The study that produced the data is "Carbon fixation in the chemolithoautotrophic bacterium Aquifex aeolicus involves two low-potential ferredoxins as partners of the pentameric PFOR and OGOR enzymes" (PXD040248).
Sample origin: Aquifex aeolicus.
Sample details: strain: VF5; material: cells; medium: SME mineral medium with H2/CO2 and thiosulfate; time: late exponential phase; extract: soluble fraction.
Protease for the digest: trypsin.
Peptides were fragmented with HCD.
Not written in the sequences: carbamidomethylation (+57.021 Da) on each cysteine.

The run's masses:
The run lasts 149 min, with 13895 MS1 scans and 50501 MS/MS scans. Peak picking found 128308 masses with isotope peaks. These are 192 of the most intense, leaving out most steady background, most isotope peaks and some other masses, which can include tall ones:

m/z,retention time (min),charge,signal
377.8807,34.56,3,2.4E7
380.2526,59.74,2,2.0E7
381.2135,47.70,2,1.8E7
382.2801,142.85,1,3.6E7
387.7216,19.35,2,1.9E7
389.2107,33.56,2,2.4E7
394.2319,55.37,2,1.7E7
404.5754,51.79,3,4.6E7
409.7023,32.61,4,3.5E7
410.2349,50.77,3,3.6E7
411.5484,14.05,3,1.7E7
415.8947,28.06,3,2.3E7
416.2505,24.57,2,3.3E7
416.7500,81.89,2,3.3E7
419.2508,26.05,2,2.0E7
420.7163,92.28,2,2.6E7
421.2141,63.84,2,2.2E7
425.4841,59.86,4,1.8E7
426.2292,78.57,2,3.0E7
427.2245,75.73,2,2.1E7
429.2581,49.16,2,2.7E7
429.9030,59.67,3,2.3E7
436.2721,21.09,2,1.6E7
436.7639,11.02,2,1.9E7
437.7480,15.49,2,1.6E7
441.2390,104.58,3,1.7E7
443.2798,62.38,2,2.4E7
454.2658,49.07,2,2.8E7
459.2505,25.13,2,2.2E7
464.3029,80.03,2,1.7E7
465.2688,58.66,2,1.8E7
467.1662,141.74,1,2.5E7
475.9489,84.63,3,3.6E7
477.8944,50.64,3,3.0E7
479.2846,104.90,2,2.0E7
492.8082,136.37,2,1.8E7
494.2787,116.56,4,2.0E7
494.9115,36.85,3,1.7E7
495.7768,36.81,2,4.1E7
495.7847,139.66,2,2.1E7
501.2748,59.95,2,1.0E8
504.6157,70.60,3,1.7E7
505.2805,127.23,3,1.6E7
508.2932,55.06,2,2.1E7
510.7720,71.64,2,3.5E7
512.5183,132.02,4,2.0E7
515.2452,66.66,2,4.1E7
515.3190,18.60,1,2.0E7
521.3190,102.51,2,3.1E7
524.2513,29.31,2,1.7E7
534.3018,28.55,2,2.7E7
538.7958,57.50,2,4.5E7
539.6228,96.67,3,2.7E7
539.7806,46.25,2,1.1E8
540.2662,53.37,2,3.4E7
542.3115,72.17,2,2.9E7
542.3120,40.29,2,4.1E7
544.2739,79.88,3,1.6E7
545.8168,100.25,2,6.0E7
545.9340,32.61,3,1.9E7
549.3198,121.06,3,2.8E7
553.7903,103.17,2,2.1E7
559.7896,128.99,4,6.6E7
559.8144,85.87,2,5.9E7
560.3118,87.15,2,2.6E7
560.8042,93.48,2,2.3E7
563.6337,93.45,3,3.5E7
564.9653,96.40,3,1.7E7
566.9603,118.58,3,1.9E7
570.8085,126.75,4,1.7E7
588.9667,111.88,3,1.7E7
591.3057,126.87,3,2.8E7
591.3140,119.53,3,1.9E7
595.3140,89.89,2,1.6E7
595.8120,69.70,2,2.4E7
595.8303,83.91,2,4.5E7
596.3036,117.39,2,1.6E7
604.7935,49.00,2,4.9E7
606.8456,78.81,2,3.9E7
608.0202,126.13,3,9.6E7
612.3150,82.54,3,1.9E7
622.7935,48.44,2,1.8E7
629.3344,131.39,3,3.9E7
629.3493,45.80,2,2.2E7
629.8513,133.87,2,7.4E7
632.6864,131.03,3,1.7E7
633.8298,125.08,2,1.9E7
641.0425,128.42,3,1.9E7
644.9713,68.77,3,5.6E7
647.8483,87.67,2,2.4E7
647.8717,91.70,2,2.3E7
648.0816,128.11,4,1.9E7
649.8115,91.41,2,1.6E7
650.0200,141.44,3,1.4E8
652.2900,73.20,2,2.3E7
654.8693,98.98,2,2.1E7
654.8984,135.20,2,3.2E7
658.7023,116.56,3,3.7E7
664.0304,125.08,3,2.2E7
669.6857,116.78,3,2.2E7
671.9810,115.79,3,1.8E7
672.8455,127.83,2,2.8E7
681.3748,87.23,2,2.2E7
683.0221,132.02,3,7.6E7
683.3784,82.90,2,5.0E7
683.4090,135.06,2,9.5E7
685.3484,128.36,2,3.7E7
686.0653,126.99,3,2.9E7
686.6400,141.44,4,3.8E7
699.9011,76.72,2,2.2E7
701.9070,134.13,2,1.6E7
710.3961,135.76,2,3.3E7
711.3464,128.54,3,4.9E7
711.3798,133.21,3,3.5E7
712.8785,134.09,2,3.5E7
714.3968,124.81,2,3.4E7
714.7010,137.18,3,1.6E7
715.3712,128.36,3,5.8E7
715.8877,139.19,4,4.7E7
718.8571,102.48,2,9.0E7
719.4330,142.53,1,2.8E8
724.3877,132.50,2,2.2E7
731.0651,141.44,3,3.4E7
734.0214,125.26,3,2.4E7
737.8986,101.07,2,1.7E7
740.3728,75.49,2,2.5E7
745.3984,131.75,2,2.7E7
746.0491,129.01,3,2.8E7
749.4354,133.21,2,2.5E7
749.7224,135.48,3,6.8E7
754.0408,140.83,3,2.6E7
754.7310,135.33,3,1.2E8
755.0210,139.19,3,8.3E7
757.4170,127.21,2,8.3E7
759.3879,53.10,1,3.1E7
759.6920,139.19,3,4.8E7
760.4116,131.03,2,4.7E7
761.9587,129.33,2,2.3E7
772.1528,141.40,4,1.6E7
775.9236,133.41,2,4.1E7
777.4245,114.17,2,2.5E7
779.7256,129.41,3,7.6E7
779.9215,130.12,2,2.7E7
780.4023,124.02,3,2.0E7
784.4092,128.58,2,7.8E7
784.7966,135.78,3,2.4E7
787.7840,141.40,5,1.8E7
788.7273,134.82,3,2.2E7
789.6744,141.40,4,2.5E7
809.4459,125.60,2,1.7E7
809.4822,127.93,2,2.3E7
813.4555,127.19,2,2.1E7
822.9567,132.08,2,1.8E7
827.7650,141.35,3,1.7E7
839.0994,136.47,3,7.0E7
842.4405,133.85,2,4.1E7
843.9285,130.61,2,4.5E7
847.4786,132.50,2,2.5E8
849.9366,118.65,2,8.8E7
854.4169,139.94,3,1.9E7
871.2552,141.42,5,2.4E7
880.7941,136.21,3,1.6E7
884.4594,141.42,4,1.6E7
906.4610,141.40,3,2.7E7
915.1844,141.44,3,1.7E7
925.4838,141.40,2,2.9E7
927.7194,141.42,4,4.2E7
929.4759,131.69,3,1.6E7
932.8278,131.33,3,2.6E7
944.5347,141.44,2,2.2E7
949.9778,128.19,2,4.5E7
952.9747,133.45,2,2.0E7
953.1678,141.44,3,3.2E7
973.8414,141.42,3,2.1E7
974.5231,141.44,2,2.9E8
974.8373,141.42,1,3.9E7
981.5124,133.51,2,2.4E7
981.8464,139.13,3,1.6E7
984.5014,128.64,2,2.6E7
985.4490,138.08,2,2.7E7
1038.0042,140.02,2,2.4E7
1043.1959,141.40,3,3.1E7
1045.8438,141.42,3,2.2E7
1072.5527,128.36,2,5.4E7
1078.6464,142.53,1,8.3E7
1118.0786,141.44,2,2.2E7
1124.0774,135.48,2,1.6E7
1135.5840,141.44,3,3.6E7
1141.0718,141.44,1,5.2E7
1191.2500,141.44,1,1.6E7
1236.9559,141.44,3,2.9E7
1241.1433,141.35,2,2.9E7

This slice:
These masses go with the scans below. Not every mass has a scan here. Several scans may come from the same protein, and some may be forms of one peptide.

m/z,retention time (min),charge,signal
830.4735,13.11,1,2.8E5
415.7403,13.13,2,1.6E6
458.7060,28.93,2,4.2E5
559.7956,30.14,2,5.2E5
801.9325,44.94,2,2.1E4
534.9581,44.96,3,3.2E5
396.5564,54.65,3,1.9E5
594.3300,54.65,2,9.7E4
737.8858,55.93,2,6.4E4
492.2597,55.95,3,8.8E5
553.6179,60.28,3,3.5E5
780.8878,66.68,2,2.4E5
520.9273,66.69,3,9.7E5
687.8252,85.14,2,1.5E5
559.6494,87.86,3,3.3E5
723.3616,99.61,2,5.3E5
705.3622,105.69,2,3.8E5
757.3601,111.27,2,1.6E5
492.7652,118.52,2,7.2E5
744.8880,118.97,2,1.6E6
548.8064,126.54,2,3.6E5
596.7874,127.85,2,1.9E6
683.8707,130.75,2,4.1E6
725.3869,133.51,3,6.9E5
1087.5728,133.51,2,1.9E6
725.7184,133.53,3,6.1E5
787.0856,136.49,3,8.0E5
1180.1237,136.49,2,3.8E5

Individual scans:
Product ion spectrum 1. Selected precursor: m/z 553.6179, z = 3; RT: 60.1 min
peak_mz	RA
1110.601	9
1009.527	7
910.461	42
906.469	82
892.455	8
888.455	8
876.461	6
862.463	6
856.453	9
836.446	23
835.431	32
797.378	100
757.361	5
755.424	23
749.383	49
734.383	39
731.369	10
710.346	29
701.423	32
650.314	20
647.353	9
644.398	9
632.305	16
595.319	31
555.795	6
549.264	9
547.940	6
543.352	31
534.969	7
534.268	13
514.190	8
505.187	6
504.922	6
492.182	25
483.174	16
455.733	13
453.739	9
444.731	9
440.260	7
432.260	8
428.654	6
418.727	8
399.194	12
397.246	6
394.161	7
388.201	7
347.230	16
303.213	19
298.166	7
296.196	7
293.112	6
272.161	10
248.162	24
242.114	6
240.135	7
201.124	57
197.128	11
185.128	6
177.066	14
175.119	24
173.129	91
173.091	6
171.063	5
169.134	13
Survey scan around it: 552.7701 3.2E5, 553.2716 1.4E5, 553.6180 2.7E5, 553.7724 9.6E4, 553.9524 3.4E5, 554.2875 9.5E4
Possible peptides:
  KQYETVLSDYEKR (very strong, 99%)
Protein: Ribonucleoside-diphosphate reductase subunit beta (nrdB, O67475)
Identified fragments: 175.119 = y1, 303.213 = y2, 432.260 = y3, 595.319 = y4, 298.166 = y4++, 710.346 = y5, 797.378 = y6, 399.194 = y6++, 910.461 = y7, 455.733 = y7++, 1009.527 = y8, 555.795 = y9++, 549.264 = b4, 650.314 = b5, 749.383 = b6, 862.463 = b7, 892.455 = y7-H2O, 757.361 = y12-NH3++, 240.135 = b2-NH3, 632.305 = b5-H2O, 731.369 = b6-H2O, 547.940 = precursor-NH3+++, 394.161 = int. YET

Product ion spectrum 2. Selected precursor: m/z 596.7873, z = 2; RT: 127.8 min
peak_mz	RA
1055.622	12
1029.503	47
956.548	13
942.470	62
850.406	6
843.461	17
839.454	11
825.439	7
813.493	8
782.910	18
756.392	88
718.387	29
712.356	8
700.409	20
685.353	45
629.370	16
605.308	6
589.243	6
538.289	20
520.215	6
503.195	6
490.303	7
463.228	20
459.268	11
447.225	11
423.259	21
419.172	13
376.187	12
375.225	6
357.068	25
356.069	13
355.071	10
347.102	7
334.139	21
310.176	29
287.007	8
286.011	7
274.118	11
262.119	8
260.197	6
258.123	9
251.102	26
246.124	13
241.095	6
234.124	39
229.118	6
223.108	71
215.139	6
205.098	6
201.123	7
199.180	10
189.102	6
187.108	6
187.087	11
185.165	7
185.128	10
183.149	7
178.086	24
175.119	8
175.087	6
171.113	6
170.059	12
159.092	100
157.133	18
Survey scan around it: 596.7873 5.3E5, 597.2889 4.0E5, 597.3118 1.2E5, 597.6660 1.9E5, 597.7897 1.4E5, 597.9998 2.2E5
Possible peptides:
  YSWAFDLYK (very strong, 99%)
Protein: Ribonucleoside-diphosphate reductase subunit beta (nrdB, O67475)
Identified fragments: 310.176 = y2, 423.259 = y3, 538.289 = y4, 685.353 = y5, 756.392 = y6, 942.470 = y7, 1029.503 = y8, 251.102 = b2, 463.228 = y7-NH3++, 419.172 = b3-H2O, 223.108 = a2, 201.123 = int. DL-CO, 229.118 = int. DL, 246.124 = int. SW-CO, 258.123 = int. WA, 274.118 = int. SW, 334.139 = int. AFD, 376.187 = int. FDL, 447.225 = int. AFDL, 520.215 = int. WAFD, 159.092 = Imm-W

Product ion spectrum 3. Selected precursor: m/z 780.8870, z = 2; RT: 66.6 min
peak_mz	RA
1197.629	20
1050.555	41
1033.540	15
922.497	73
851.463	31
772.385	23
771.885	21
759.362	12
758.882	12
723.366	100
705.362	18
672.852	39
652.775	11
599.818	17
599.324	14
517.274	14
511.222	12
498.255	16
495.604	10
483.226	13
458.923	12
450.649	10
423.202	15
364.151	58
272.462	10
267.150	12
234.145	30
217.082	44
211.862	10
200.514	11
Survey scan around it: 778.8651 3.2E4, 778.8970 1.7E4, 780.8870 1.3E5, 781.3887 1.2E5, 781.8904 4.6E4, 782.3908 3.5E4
Possible peptides:
  TDFFQAKPQTYSK (very strong, 99%)
Protein: Ribonucleoside-diphosphate reductase subunit beta (nrdB, O67475)
Identified fragments: 234.145 = y2, 498.255 = y4, 723.366 = y6, 851.463 = y7, 922.497 = y8, 1050.555 = y9, 1197.629 = y10, 599.324 = y10++, 672.852 = y11++, 217.082 = b2, 364.151 = b3, 511.222 = b4, 705.362 = y6-H2O, 1033.540 = y9-NH3, 517.274 = y9-NH3++, 483.226 = a4, 771.885 = precursor-H2O++, 772.385 = precursor-NH3++, 423.202 = int. FFQ

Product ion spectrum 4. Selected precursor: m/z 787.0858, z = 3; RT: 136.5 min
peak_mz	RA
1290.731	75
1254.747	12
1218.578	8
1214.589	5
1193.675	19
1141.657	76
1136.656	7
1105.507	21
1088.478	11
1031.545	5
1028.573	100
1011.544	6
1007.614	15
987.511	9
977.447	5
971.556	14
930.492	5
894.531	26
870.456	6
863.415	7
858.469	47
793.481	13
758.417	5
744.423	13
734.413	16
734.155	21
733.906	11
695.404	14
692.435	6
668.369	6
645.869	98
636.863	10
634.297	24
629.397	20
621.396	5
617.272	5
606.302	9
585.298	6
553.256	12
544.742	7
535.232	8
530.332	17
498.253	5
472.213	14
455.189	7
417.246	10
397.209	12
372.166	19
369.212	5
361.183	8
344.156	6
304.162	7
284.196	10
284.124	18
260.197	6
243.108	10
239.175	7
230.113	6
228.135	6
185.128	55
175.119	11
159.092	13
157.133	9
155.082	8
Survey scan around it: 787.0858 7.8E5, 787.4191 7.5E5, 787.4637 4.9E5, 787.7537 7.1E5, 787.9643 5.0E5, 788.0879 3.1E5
Possible peptides:
  WGQYVTQNQILGINDVLIER (very strong, 99%)
Protein: Ribonucleoside-diphosphate reductase subunit beta (nrdB, O67475)
Identified fragments: 175.119 = y1, 304.162 = y2, 417.246 = y3, 530.332 = y4, 629.397 = y5, 744.423 = y6, 858.469 = y7, 971.556 = y8, 1028.573 = y9, 1141.657 = y10, 1254.747 = y11, 372.166 = b3, 535.232 = b4, 634.297 = b5, 863.415 = b7, 977.447 = b8, 1105.507 = b9, 1218.578 = b10, 1011.544 = y9-NH3, 617.272 = b5-NH3, 1088.478 = b9-NH3, 606.302 = a5, 228.135 = int. IN, 230.113 = int. TQ, 243.108 = int. QN, 344.156 = int. TQN, 472.213 = int. TQNQ, 159.092 = Imm-W
Another precursor seems to contribute: IAVPGELTTAFLTLK (2+, m/z 787.46): 185.128 = b2, 260.197 = y2, 284.196 = b3, 621.396 = y5, 692.435 = y6, 793.481 = y7, 894.531 = y8, 1007.614 = y9, 1136.656 = y10, 1193.675 = y11, 1290.731 = y12

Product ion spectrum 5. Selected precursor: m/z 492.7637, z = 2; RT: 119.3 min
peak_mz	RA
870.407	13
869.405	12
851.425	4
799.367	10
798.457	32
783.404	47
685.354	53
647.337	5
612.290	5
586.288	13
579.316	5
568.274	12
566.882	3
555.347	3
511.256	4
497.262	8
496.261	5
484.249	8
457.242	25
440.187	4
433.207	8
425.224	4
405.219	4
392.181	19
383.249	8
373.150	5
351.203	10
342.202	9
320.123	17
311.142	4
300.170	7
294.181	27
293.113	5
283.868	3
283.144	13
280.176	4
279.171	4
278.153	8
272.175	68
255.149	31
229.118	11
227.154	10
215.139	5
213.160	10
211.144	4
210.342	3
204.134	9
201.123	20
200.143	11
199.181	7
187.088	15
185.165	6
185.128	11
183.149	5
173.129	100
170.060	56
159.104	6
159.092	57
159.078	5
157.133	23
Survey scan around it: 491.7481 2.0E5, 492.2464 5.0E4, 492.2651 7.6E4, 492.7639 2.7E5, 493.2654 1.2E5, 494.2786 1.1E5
Possible peptides:
  WIVEYFK (very strong, 99%)
Protein: Ribonucleoside-diphosphate reductase subunit beta (nrdB, O67475)
Identified fragments: 294.181 = y2, 457.242 = y3, 586.288 = y4, 685.354 = y5, 300.170 = b2, 568.274 = y4-H2O, 272.175 = a2, 484.249 = precursor-NH3++, 342.202 = int. IVE, 392.181 = int. VEY, 159.092 = Imm-W

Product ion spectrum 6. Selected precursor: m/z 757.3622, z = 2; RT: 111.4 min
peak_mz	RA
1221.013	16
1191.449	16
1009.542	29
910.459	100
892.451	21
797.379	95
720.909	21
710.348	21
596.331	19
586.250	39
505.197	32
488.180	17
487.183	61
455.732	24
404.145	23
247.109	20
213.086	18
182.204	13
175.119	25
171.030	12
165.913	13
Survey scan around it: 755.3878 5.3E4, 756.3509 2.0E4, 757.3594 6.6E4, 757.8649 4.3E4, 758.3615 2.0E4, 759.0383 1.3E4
Relative to scan 1, this peptide measures about 145.12 Da lighter. Recurring here: that scan's y1, y5, y6, y7, y7++ and y8. Moved by the same mass: that scan's b4 to 404.145 (b3 here), b5 to 505.197 (b4 here).
Possible peptides:
  [-17.0265]-QYETVLSDYEKR (very strong, 99%)
Protein: Ribonucleoside-diphosphate reductase subunit beta (nrdB, O67475)
Identified fragments: 175.119 = y1, 710.348 = y5, 797.379 = y6, 910.459 = y7, 455.732 = y7++, 1009.542 = y8, 404.145 = b3, 505.197 = b4, 892.451 = y7-H2O, 487.183 = b4-H2O, 586.250 = b5-H2O, 247.109 = a2

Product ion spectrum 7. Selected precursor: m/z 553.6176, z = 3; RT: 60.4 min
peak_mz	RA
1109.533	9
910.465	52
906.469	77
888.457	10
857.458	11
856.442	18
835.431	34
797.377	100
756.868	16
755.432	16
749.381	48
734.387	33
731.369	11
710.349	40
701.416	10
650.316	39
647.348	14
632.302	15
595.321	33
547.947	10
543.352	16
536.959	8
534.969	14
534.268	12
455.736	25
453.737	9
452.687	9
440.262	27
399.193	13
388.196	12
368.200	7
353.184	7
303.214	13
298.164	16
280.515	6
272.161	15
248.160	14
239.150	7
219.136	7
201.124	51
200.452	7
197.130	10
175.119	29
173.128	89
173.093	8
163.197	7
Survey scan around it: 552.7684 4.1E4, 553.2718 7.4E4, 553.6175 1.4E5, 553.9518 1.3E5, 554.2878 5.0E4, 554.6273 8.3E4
Same precursor as scan 1 and at about the same time. Recurring here: that scan's y2, y4, y4++, y5, y6, y6++, y7 and y7++.
Possible peptides:
  KQYETVLSDYEKR (very strong, 99%)
Protein: Ribonucleoside-diphosphate reductase subunit beta (nrdB, O67475)
Identified fragments: 175.119 = y1, 303.214 = y2, 595.321 = y4, 298.164 = y4++, 710.349 = y5, 797.377 = y6, 399.193 = y6++, 910.465 = y7, 455.736 = y7++, 650.316 = b5, 749.381 = b6, 756.868 = y12-H2O++, 239.150 = b2-H2O, 632.302 = b5-H2O, 731.369 = b6-H2O, 547.947 = precursor-NH3+++, 173.128 = int. TV-CO, 201.124 = int. TV

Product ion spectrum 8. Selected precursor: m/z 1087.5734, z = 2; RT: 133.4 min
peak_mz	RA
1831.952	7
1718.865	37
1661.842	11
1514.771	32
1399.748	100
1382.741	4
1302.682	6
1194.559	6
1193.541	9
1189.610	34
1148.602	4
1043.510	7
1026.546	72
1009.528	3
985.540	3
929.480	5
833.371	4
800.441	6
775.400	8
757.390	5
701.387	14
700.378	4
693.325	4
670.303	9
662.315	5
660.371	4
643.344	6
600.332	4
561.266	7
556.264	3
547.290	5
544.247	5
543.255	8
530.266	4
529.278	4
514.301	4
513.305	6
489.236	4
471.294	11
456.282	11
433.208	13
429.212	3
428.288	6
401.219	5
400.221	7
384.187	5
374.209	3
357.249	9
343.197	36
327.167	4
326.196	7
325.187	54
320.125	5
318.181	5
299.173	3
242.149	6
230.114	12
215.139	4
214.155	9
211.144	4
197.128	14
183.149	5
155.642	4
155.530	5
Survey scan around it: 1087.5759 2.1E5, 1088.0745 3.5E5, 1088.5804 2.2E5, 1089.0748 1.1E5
Possible peptides:
  ITQIGFDPIYPEVTENPLK (very strong, 99%)
Protein: Ribonucleoside-diphosphate reductase subunit beta (nrdB, O67475)
Identified fragments: 357.249 = y3, 471.294 = y4, 600.332 = y5, 701.387 = y6, 1026.546 = y9, 1189.610 = y10, 1302.682 = y11, 1399.748 = y12, 700.378 = y12++, 1514.771 = y13, 1661.842 = y14, 1718.865 = y15, 1831.952 = y16, 215.139 = b2, 343.197 = b3, 456.282 = b4, 513.305 = b5, 660.371 = b6, 775.400 = b7, 985.540 = b9, 1148.602 = b10, 1009.528 = y9-NH3, 197.128 = b2-H2O, 325.187 = b3-H2O, 643.344 = b6-NH3, 757.390 = b7-H2O, 428.288 = a4, 183.149 = int. PI-CO, 211.144 = int. PI, 214.155 = int. QI-CO, 230.114 = int. TQ, 242.149 = int. QI, 299.173 = int. QIG, 318.181 = int. IGF, 320.125 = int. GFD, 374.209 = int. PIY, 400.221 = int. TQIG, 433.208 = int. IGFD, 489.236 = int. DPIY, 556.264 = int. PEVTE, 670.303 = int. PEVTEN

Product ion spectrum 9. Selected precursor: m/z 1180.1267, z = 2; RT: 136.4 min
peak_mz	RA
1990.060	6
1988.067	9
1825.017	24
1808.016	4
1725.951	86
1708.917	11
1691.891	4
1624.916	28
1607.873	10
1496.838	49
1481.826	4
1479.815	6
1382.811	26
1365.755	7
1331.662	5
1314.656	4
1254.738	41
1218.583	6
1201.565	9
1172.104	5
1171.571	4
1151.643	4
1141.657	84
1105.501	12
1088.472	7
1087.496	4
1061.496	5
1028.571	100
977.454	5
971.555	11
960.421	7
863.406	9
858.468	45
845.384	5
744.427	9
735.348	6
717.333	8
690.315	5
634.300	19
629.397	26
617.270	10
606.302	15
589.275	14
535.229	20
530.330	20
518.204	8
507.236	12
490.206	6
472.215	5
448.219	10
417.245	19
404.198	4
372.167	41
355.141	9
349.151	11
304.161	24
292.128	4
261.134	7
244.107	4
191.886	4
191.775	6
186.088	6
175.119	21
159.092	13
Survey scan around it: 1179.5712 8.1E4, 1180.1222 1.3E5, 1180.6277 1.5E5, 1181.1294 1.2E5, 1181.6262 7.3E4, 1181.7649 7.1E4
The same neutral mass as scan 4, in a different charge state and at about the same time. The peaks in common include scan 4's y4, y5, y6, y7, y8, y9, y10 and y11.
Possible peptides:
  WGQYVTQNQILGINDVLIER (very strong, 99%)
Protein: Ribonucleoside-diphosphate reductase subunit beta (nrdB, O67475)
Identified fragments: 175.119 = y1, 304.161 = y2, 417.245 = y3, 530.330 = y4, 629.397 = y5, 744.427 = y6, 858.468 = y7, 971.555 = y8, 1028.571 = y9, 1141.657 = y10, 1254.738 = y11, 1382.811 = y12, 1496.838 = y13, 1624.916 = y14, 1725.951 = y15, 1825.017 = y16, 1988.067 = y17, 244.107 = b2, 372.167 = b3, 535.229 = b4, 634.300 = b5, 735.348 = b6, 863.406 = b7, 977.454 = b8, 1105.501 = b9, 1218.583 = b10, 1331.662 = b11, 1365.755 = y12-NH3, 1479.815 = y13-NH3, 1607.873 = y14-NH3, 1708.917 = y15-NH3, 1808.016 = y16-NH3, 355.141 = b3-NH3, 518.204 = b4-NH3, 617.270 = b5-NH3, 717.333 = b6-H2O, 845.384 = b7-H2O, 960.421 = b8-NH3, 1087.496 = b9-H2O, 1088.472 = b9-NH3, 1201.565 = b10-NH3, 1314.656 = b11-NH3, 507.236 = a4, 606.302 = a5, 186.088 = int. GQ, 292.128 = int. QY, 349.151 = int. GQY, 448.219 = int. GQYV, 472.215 = int. TQNQ, 159.092 = Imm-W

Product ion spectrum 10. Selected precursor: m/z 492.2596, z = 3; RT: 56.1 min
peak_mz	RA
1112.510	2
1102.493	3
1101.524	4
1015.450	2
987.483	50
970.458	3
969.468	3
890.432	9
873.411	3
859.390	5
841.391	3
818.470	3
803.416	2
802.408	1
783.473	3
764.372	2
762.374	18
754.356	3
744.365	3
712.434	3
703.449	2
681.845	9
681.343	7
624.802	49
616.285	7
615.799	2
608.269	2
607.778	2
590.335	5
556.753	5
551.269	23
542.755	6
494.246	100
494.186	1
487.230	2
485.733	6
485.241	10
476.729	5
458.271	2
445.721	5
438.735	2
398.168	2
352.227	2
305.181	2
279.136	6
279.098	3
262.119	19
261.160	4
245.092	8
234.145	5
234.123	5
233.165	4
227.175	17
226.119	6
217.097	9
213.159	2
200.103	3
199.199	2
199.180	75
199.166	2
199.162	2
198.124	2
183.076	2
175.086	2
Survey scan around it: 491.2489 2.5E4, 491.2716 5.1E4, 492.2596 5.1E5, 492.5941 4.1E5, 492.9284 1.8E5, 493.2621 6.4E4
Possible peptides:
  LIFNPQGDREASK (very strong, 99%)
Protein: Ribonucleoside-diphosphate reductase subunit beta (nrdB, O67475)
Identified fragments: 234.145 = y2, 305.181 = y3, 762.374 = y7, 890.432 = y8, 445.721 = y8++, 987.483 = y9, 494.246 = y9++, 1101.524 = y10, 551.269 = y10++, 624.802 = y11++, 681.343 = y12++, 227.175 = b2, 744.365 = y7-H2O, 873.411 = y8-NH3, 969.468 = y9-H2O, 970.458 = y9-NH3, 485.241 = y9-H2O++, 485.733 = y9-NH3++, 542.755 = y10-NH3++, 615.799 = y11-H2O++, 616.285 = y11-NH3++, 199.180 = a2, 198.124 = int. PQ-CO, 226.119 = int. PQ, 233.165 = int. IF-CO, 234.123 = int. FN-CO, 261.160 = int. IF, 262.119 = int. FN, 398.168 = int. PQGD, 487.230 = int. FNPQ, 681.845 = y12++ isotope

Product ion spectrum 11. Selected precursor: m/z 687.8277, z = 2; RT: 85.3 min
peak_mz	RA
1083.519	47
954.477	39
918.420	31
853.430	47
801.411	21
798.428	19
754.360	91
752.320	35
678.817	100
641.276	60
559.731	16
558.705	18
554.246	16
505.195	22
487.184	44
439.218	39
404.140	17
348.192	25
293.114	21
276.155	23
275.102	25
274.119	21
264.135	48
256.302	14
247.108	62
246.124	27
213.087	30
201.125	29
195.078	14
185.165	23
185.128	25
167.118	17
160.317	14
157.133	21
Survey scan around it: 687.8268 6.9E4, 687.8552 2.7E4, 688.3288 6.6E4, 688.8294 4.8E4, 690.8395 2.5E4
Possible peptides:
  QYETVLSDYEK (very strong, 99%)
Protein: Ribonucleoside-diphosphate reductase subunit beta (nrdB, O67475)
Identified fragments: 276.155 = y2, 439.218 = y3, 554.246 = y4, 641.276 = y5, 754.360 = y6, 853.430 = y7, 954.477 = y8, 1083.519 = y9, 274.119 = b2-H2O, 275.102 = b2-NH3, 505.195 = b4-NH3, 918.420 = b8-H2O, 264.135 = a2, 678.817 = precursor-H2O++, 201.125 = int. TV, 293.114 = int. YE

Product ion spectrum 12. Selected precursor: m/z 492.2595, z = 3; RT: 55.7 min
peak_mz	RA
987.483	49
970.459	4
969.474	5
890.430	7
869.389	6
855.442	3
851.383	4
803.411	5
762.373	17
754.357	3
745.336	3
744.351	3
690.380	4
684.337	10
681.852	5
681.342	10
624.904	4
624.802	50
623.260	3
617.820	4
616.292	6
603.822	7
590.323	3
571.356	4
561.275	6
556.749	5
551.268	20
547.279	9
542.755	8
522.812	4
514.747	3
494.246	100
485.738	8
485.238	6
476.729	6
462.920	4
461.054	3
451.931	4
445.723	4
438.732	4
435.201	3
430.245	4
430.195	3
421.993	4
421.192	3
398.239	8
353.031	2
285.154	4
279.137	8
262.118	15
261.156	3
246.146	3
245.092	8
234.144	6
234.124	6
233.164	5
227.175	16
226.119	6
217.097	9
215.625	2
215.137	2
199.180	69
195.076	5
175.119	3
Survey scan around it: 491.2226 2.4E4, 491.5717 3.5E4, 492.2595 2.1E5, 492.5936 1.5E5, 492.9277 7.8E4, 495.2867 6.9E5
The same precursor as scan 10 and at about the same time. The peaks in common include that scan's y7, y8, y8++, y9, y9++, y10++, y11++ and y12++.
Possible peptides:
  LIFNPQGDREASK (very strong, 99%)
Protein: Ribonucleoside-diphosphate reductase subunit beta (nrdB, O67475)
Identified fragments: 234.144 = y2, 590.323 = y5, 762.373 = y7, 890.430 = y8, 445.723 = y8++, 987.483 = y9, 494.246 = y9++, 551.268 = y10++, 624.802 = y11++, 681.342 = y12++, 227.175 = b2, 969.474 = y9-H2O, 970.459 = y9-NH3, 485.238 = y9-H2O++, 542.755 = y10-NH3++, 616.292 = y11-NH3++, 199.180 = a2, 226.119 = int. PQ, 234.124 = int. FN-CO, 262.118 = int. FN

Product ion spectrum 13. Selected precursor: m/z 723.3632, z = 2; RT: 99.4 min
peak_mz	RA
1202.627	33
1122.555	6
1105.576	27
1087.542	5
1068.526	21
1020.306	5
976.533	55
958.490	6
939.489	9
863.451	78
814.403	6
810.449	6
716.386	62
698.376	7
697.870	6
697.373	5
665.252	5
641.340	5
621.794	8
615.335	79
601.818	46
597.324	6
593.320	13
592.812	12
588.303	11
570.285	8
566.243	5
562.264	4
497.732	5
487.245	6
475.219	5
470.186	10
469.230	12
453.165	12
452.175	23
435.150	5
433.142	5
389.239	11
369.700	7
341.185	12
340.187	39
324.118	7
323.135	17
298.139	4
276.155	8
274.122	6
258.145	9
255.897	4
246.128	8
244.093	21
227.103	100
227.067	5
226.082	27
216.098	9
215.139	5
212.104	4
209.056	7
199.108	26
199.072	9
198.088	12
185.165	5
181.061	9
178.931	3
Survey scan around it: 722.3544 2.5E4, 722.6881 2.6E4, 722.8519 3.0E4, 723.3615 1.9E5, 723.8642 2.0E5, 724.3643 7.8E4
Possible peptides:
  ENPELFTPEIEK (very strong, 99%)
Protein: Ribonucleoside-diphosphate reductase subunit beta (nrdB, O67475)
Identified fragments: 276.155 = y2, 389.239 = y3, 615.335 = y5, 716.386 = y6, 863.451 = y7, 976.533 = y8, 1105.576 = y9, 1202.627 = y10, 601.818 = y10++, 244.093 = b2, 470.186 = b4, 258.145 = y2-H2O, 597.324 = y5-H2O, 698.376 = y6-H2O, 592.812 = y10-H2O++, 226.082 = b2-H2O, 227.067 = b2-NH3, 323.135 = b3-H2O, 324.118 = b3-NH3, 452.175 = b4-H2O, 453.165 = b4-NH3, 566.243 = b5-NH3, 216.098 = a2, 199.108 = int. TP, 212.104 = int. NP, 227.103 = int. PE, 340.187 = int. PEL, 469.230 = int. PEIE, 475.219 = int. FTPE, 588.303 = int. PELFT, 593.320 = y10-H2O++ isotope

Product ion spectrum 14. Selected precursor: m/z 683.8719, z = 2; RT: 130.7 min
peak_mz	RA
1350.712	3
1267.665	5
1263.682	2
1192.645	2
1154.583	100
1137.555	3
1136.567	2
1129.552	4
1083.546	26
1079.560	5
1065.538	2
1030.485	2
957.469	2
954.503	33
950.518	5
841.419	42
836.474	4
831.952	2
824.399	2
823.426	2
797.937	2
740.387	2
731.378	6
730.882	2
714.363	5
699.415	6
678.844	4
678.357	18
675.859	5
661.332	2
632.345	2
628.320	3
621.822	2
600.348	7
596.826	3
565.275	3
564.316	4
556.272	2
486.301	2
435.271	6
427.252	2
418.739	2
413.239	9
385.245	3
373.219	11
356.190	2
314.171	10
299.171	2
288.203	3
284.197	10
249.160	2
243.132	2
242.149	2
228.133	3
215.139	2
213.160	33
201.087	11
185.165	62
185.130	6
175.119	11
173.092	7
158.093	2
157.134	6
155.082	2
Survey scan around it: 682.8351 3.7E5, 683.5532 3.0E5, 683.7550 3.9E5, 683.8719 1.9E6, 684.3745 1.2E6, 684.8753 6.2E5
Possible peptides:
  VIAELYNEFIR (very strong, 99%)
Protein: Ribonucleoside-diphosphate reductase subunit beta (nrdB, O67475)
Identified fragments: 175.119 = y1, 288.203 = y2, 435.271 = y3, 564.316 = y4, 678.357 = y5, 841.419 = y6, 954.503 = y7, 1083.546 = y8, 1154.583 = y9, 1267.665 = y10, 213.160 = b2, 284.197 = b3, 413.239 = b4, 158.093 = y1-NH3, 661.332 = y5-NH3, 824.399 = y6-NH3, 1065.538 = y8-H2O, 1136.567 = y9-H2O, 1137.555 = y9-NH3, 185.165 = a2, 385.245 = a4, 157.134 = int. IA-CO, 173.092 = int. AE-CO, 185.130 = int. IA, 201.087 = int. AE, 215.139 = int. EL-CO, 243.132 = int. EL, 314.171 = int. IAE, 427.252 = int. IAEL

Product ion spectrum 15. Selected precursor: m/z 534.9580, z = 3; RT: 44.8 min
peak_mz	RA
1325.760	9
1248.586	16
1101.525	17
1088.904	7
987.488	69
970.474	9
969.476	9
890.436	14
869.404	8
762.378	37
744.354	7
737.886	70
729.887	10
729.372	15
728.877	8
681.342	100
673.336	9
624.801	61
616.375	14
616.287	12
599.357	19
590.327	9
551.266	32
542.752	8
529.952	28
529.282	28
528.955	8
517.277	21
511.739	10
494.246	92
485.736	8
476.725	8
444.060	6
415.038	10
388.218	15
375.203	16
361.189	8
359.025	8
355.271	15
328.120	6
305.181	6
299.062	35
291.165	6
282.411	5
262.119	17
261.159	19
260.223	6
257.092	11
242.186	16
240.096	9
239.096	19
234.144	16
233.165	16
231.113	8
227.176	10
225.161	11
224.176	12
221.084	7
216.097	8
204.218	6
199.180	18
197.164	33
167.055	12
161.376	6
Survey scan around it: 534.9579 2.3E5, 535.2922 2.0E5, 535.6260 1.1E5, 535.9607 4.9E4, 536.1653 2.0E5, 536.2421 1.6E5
Against scan 10, this peptide measures about 128.10 Da heavier. Recurring here: that scan's y7, y8, y9, y9++, y10, y10++, y11++ and y12++. Shifted by that mass: scan 10's b2 to 355.271 (b3 here).
Possible peptides:
  KLIFNPQGDREASK (very strong, 99%)
Protein: Ribonucleoside-diphosphate reductase subunit beta (nrdB, O67475)
Identified fragments: 234.144 = y2, 305.181 = y3, 590.327 = y5, 762.378 = y7, 890.436 = y8, 987.488 = y9, 494.246 = y9++, 1101.525 = y10, 551.266 = y10++, 1248.586 = y11, 624.801 = y11++, 681.342 = y12++, 737.886 = y13++, 242.186 = b2, 355.271 = b3, 616.375 = b5, 728.877 = b13++, 744.354 = y7-H2O, 969.476 = y9-H2O, 485.736 = y9-NH3++, 542.752 = y10-NH3++, 616.287 = y11-NH3++, 729.372 = y13-NH3++, 224.176 = b2-H2O, 225.161 = b2-NH3, 599.357 = b5-NH3, 528.955 = precursor-H2O+++, 529.282 = precursor-NH3+++, 199.180 = int. LI-CO, 227.176 = int. LI, 233.165 = int. IF-CO, 261.159 = int. IF, 262.119 = int. FN, 375.203 = int. IFN, 970.474 = y9-H2O isotope

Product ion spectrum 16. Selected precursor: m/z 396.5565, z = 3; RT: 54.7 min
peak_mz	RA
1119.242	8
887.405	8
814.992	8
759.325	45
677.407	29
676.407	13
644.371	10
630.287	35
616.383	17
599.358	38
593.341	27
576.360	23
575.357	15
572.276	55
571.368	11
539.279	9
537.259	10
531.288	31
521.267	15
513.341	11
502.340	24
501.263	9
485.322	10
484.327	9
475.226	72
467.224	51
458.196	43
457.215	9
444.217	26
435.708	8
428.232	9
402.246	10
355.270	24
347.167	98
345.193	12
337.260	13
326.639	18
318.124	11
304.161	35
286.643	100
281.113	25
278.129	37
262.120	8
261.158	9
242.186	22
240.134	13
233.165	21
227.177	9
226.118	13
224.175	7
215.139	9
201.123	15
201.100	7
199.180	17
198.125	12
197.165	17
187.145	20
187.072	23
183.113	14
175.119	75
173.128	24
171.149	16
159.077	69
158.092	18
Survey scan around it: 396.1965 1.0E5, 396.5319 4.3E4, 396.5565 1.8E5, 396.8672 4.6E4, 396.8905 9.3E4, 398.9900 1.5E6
Compared with scan 15, this peptide measures about 415.20 Da lighter. Shared peaks include that scan's b2, b3 and b5. Moved by the same mass, divided by the ion's charge: scan 15's y5 to 175.119 (y1 here), y7 to 347.167 (y3 here), y8 to 475.226 (y4 here), y9 to 572.276 (y5 here), y9++ to 286.643 (y5++ here).
Possible peptides:
  KLIFNPQGDR (very strong, 99%)
Protein: Ribonucleoside-diphosphate reductase subunit beta (nrdB, O67475)
Identified fragments: 175.119 = y1, 347.167 = y3, 475.226 = y4, 572.276 = y5, 286.643 = y5++, 242.186 = b2, 355.270 = b3, 502.340 = b4, 616.383 = b5, 158.092 = y1-NH3, 457.215 = y4-H2O, 458.196 = y4-NH3, 278.129 = y5-NH3++, 224.175 = b2-H2O, 337.260 = b3-H2O, 484.327 = b4-H2O, 599.358 = b5-NH3, 198.125 = int. PQ-CO, 199.180 = int. LI-CO, 226.118 = int. PQ, 227.177 = int. LI, 233.165 = int. IF-CO, 261.158 = int. IF, 262.120 = int. FN

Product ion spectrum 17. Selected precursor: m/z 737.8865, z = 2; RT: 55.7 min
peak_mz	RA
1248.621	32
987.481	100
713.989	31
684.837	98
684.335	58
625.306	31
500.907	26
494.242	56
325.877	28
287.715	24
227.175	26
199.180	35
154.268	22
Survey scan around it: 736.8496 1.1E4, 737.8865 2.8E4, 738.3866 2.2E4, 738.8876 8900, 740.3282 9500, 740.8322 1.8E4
Same neutral mass as scan 10, at another charge and at about the same time. The peaks in common include that scan's b2, y9 and y9++.
Possible peptides:
  LIFNPQGDREASK (weak, 60%)
  other (weak, 40%)
Protein: Ribonucleoside-diphosphate reductase subunit beta (nrdB, O67475), if the peptide is right
Identified fragments: 987.481 = y9, 494.242 = y9++, 1248.621 = y11, 227.175 = b2, 199.180 = a2

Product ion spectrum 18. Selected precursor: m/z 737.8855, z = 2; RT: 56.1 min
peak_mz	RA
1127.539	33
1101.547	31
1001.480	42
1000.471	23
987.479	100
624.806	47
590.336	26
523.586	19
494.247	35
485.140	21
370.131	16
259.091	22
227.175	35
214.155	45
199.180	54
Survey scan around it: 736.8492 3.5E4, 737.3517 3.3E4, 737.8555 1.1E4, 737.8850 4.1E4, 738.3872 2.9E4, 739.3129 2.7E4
Same neutral mass as scan 12, in a different charge state and at about the same time. Shared peaks include that scan's b2, y5, y9, y9++ and y11++.
Possible peptides:
  LIFNPQGDREASK (strong, 90%)
Protein: Ribonucleoside-diphosphate reductase subunit beta (nrdB, O67475)
Identified fragments: 590.336 = y5, 987.479 = y9, 494.247 = y9++, 1101.547 = y10, 624.806 = y11++, 227.175 = b2, 199.180 = a2

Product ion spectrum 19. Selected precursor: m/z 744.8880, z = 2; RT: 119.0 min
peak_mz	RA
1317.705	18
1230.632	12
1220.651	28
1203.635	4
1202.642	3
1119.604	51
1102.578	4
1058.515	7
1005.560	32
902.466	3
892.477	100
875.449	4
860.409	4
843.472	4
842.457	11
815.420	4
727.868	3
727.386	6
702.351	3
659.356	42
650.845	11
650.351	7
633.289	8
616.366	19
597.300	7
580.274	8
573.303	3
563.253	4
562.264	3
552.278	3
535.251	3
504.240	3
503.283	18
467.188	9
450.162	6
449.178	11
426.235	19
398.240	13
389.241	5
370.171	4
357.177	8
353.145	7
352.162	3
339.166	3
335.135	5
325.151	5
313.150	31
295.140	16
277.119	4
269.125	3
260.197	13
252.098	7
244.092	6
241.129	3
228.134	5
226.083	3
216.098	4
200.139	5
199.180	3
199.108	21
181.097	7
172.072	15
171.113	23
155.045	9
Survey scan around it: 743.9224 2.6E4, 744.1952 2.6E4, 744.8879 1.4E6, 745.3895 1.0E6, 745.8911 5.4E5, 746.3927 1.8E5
Possible peptides:
  GNPTNIFELNEIK (very strong, 99%)
Protein: Ribonucleoside-diphosphate reductase subunit beta (nrdB, O67475)
Identified fragments: 260.197 = y2, 389.241 = y3, 503.283 = y4, 616.366 = y5, 892.477 = y7, 1005.560 = y8, 1119.604 = y9, 1220.651 = y10, 1317.705 = y11, 659.356 = y11++, 172.072 = b2, 269.125 = b3, 370.171 = b4, 597.300 = b6, 875.449 = y7-NH3, 1102.578 = y9-NH3, 1202.642 = y10-H2O, 1203.635 = y10-NH3, 650.351 = y11-H2O++, 650.845 = y11-NH3++, 155.045 = b2-NH3, 252.098 = b3-NH3, 352.162 = b4-H2O, 353.145 = b4-NH3, 467.188 = b5-NH3, 580.274 = b6-NH3, 241.129 = a3, 171.113 = int. PT-CO, 181.097 = int. PT-H2O, 199.108 = int. PT, 200.139 = int. NI-CO, 216.098 = int. TN, 226.083 = int. NE-H2O, 228.134 = int. NI, 244.092 = int. NE, 277.119 = int. FE, 295.140 = int. NPT-H2O, 313.150 = int. NPT, 339.166 = int. ELN-H2O, 357.177 = int. ELN, 426.235 = int. PTNI, 573.303 = int. PTNIF

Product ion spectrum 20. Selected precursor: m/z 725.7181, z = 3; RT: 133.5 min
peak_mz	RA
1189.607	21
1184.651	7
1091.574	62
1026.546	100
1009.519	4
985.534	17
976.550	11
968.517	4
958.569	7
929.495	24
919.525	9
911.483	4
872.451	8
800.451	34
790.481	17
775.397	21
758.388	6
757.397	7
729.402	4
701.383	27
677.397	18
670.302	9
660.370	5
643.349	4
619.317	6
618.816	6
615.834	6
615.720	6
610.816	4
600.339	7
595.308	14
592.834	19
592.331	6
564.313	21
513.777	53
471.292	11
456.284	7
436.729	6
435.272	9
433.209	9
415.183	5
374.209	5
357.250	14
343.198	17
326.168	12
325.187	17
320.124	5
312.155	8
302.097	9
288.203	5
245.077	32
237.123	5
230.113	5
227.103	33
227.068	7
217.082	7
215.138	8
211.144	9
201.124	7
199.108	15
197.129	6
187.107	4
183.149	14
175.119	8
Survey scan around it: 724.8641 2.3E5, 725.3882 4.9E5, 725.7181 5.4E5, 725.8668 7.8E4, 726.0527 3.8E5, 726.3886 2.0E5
Possible peptides:
  ITQIGFDPIYPEVTENPLK as its M+1 isotope (very strong, 99%)
Protein: Ribonucleoside-diphosphate reductase subunit beta (nrdB, O67475)
Identified fragments: 357.250 = y3, 471.292 = y4, 600.339 = y5, 701.383 = y6, 800.451 = y7, 929.495 = y8, 1026.546 = y9, 513.777 = y9++, 1189.607 = y10, 595.308 = y10++, 215.138 = b2, 343.198 = b3, 456.284 = b4, 660.370 = b6, 775.397 = b7, 872.451 = b8, 985.534 = b9, 911.483 = y8-H2O, 1009.519 = y9-NH3, 197.129 = b2-H2O, 325.187 = b3-H2O, 326.168 = b3-NH3, 643.349 = b6-NH3, 968.517 = b9-NH3, 183.149 = int. PI-CO, 199.108 = int. PE-CO, 201.124 = int. VT, 211.144 = int. PI, 227.103 = int. PE, 230.113 = int. TQ, 320.124 = int. GFD, 374.209 = int. PIY, 433.209 = int. IGFD, 670.302 = int. PEVTEN

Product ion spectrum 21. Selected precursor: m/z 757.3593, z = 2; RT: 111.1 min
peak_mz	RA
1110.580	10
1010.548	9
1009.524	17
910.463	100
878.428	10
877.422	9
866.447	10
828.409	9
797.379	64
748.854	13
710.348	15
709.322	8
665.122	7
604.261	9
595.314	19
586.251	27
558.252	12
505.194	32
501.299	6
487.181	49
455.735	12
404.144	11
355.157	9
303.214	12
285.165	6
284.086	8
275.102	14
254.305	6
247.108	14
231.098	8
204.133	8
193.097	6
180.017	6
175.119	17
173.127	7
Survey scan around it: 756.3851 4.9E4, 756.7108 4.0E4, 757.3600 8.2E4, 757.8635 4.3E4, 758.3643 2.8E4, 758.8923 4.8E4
Same precursor as scan 6 and at about the same time. Recurring here: that scan's b3, b4, y1, y5, y6, y7, y7++ and y8.
Possible peptides:
  [-17.0265]-QYETVLSDYEKR (very strong, 99%)
Protein: Ribonucleoside-diphosphate reductase subunit beta (nrdB, O67475)
Identified fragments: 175.119 = y1, 303.214 = y2, 595.314 = y4, 710.348 = y5, 797.379 = y6, 910.463 = y7, 455.735 = y7++, 1009.524 = y8, 1110.580 = y9, 275.102 = b2, 404.144 = b3, 505.194 = b4, 604.261 = b5, 487.181 = b4-H2O, 586.251 = b5-H2O, 247.108 = a2, 748.854 = precursor-NH3++, 231.098 = int. ET

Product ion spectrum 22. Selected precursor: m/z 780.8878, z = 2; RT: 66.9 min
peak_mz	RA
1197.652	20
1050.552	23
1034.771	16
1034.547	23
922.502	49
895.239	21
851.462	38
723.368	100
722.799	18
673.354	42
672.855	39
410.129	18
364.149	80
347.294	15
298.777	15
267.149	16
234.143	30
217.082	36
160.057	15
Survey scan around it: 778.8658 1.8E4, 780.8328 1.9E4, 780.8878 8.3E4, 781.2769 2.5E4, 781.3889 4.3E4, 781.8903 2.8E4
The same precursor as scan 3 and at about the same time. The peaks in common include scan 3's b2, b3, y2, y6, y7, y8, y9 and y11++.
Possible peptides:
  TDFFQAKPQTYSK (very strong, 99%)
Protein: Ribonucleoside-diphosphate reductase subunit beta (nrdB, O67475)
Identified fragments: 234.143 = y2, 723.368 = y6, 851.462 = y7, 922.502 = y8, 1050.552 = y9, 672.855 = y11++, 217.082 = b2, 364.149 = b3, 673.354 = y11++ isotope

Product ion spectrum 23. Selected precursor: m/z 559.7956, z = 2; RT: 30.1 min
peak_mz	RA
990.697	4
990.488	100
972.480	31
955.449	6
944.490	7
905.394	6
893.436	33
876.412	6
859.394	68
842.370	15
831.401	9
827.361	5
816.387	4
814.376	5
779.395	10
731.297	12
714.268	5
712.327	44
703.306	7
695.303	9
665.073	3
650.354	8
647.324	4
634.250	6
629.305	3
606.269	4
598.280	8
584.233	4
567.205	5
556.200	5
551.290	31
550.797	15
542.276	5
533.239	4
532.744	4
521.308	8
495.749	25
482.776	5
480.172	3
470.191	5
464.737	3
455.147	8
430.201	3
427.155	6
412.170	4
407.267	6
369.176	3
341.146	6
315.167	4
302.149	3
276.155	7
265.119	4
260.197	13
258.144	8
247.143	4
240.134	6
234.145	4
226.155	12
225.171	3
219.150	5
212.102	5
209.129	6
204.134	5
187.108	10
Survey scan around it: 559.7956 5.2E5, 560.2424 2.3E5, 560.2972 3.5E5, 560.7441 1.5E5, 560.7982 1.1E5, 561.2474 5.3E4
Possible peptides:
  KPNEENFIK (very strong, 99%)
Protein: Ribonucleoside-diphosphate reductase subunit beta (nrdB, O67475)
Identified fragments: 260.197 = y2, 407.267 = y3, 521.308 = y4, 650.354 = y5, 779.395 = y6, 893.436 = y7, 990.488 = y8, 495.749 = y8++, 226.155 = b2, 598.280 = b5, 712.327 = b6, 859.394 = b7, 430.201 = b7++, 972.480 = b8, 876.412 = y7-NH3, 209.129 = b2-NH3, 695.303 = b6-NH3, 842.370 = b7-NH3, 955.449 = b8-NH3, 831.401 = a7, 944.490 = a8, 212.102 = int. PN, 341.146 = int. PNE, 470.191 = int. PNEE, 584.233 = int. PNEEN, 731.297 = int. PNEENF

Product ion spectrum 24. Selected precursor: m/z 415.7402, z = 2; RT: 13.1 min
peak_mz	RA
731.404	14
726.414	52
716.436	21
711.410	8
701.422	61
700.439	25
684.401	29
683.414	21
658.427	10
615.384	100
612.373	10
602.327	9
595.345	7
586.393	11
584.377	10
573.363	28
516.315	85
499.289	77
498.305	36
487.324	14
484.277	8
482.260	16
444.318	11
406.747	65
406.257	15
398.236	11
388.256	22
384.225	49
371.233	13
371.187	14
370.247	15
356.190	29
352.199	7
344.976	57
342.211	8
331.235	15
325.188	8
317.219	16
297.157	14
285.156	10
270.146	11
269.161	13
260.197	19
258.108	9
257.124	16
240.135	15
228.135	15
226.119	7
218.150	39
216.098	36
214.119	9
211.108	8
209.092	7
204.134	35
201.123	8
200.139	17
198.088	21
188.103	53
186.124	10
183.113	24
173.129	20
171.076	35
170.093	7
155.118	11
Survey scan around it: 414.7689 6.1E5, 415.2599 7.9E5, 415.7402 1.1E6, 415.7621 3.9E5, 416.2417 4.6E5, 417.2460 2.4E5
Possible peptides:
  NTVQQIK (very strong, 99%)
Protein: Ribonucleoside-diphosphate reductase subunit beta (nrdB, O67475)
Identified fragments: 260.197 = y2, 388.256 = y3, 516.315 = y4, 615.384 = y5, 716.436 = y6, 216.098 = b2, 370.247 = y3-H2O, 371.233 = y3-NH3, 498.305 = y4-H2O, 499.289 = y4-NH3, 198.088 = b2-H2O, 297.157 = b3-H2O, 188.103 = a2
Another precursor seems to contribute: KQELLAK (2+, m/z 415.26): 218.150 = y2, 331.235 = y3, 444.318 = y4, 573.363 = y5, 612.373 = b5, 683.414 = b6, 701.422 = y6

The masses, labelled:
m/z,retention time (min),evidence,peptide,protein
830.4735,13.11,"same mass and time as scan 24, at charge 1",NTVQQIK,nrdB
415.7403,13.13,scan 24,NTVQQIK,nrdB
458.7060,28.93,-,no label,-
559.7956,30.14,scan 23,KPNEENFIK,nrdB
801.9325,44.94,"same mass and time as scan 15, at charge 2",KLIFNPQGDREASK,nrdB
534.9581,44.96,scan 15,KLIFNPQGDREASK,nrdB
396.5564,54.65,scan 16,KLIFNPQGDR,nrdB
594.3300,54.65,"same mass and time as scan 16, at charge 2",KLIFNPQGDR,nrdB
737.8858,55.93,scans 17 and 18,LIFNPQGDREASK,nrdB
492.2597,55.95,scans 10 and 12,LIFNPQGDREASK,nrdB
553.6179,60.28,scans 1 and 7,KQYETVLSDYEKR,nrdB
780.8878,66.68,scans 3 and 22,TDFFQAKPQTYSK,nrdB
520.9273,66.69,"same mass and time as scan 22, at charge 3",TDFFQAKPQTYSK,nrdB
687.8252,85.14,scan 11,QYETVLSDYEK,nrdB
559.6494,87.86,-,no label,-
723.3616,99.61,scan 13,ENPELFTPEIEK,nrdB
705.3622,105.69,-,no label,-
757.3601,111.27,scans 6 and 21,[-17.0265]-QYETVLSDYEKR,nrdB
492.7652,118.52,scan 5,WIVEYFK,nrdB
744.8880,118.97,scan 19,GNPTNIFELNEIK,nrdB
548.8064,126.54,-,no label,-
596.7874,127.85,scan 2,YSWAFDLYK,nrdB
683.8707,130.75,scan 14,VIAELYNEFIR,nrdB
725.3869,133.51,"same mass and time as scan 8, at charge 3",ITQIGFDPIYPEVTENPLK,nrdB
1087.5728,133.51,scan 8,ITQIGFDPIYPEVTENPLK,nrdB
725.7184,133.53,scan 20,ITQIGFDPIYPEVTENPLK as its M+1 isotope,nrdB
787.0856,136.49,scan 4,WGQYVTQNQILGINDVLIER,nrdB
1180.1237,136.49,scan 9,WGQYVTQNQILGINDVLIER,nrdB

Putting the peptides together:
- Scans 1, 2, 3, 4, 5, 6, 7, 8, 9, 10, 11, 12, 13, 14, 15, 16, 18, 19, 20, 21, 22, 23 and 24: 16 peptides of Ribonucleoside-diphosphate reductase subunit beta (nrdB, O67475). These scans cover residues 12-25, 31-52, 72-84, 166-185, 216-222, 591-609, 618-637, 647-665 and 678-690 of its 696 residues. Scan 17 may belong here too.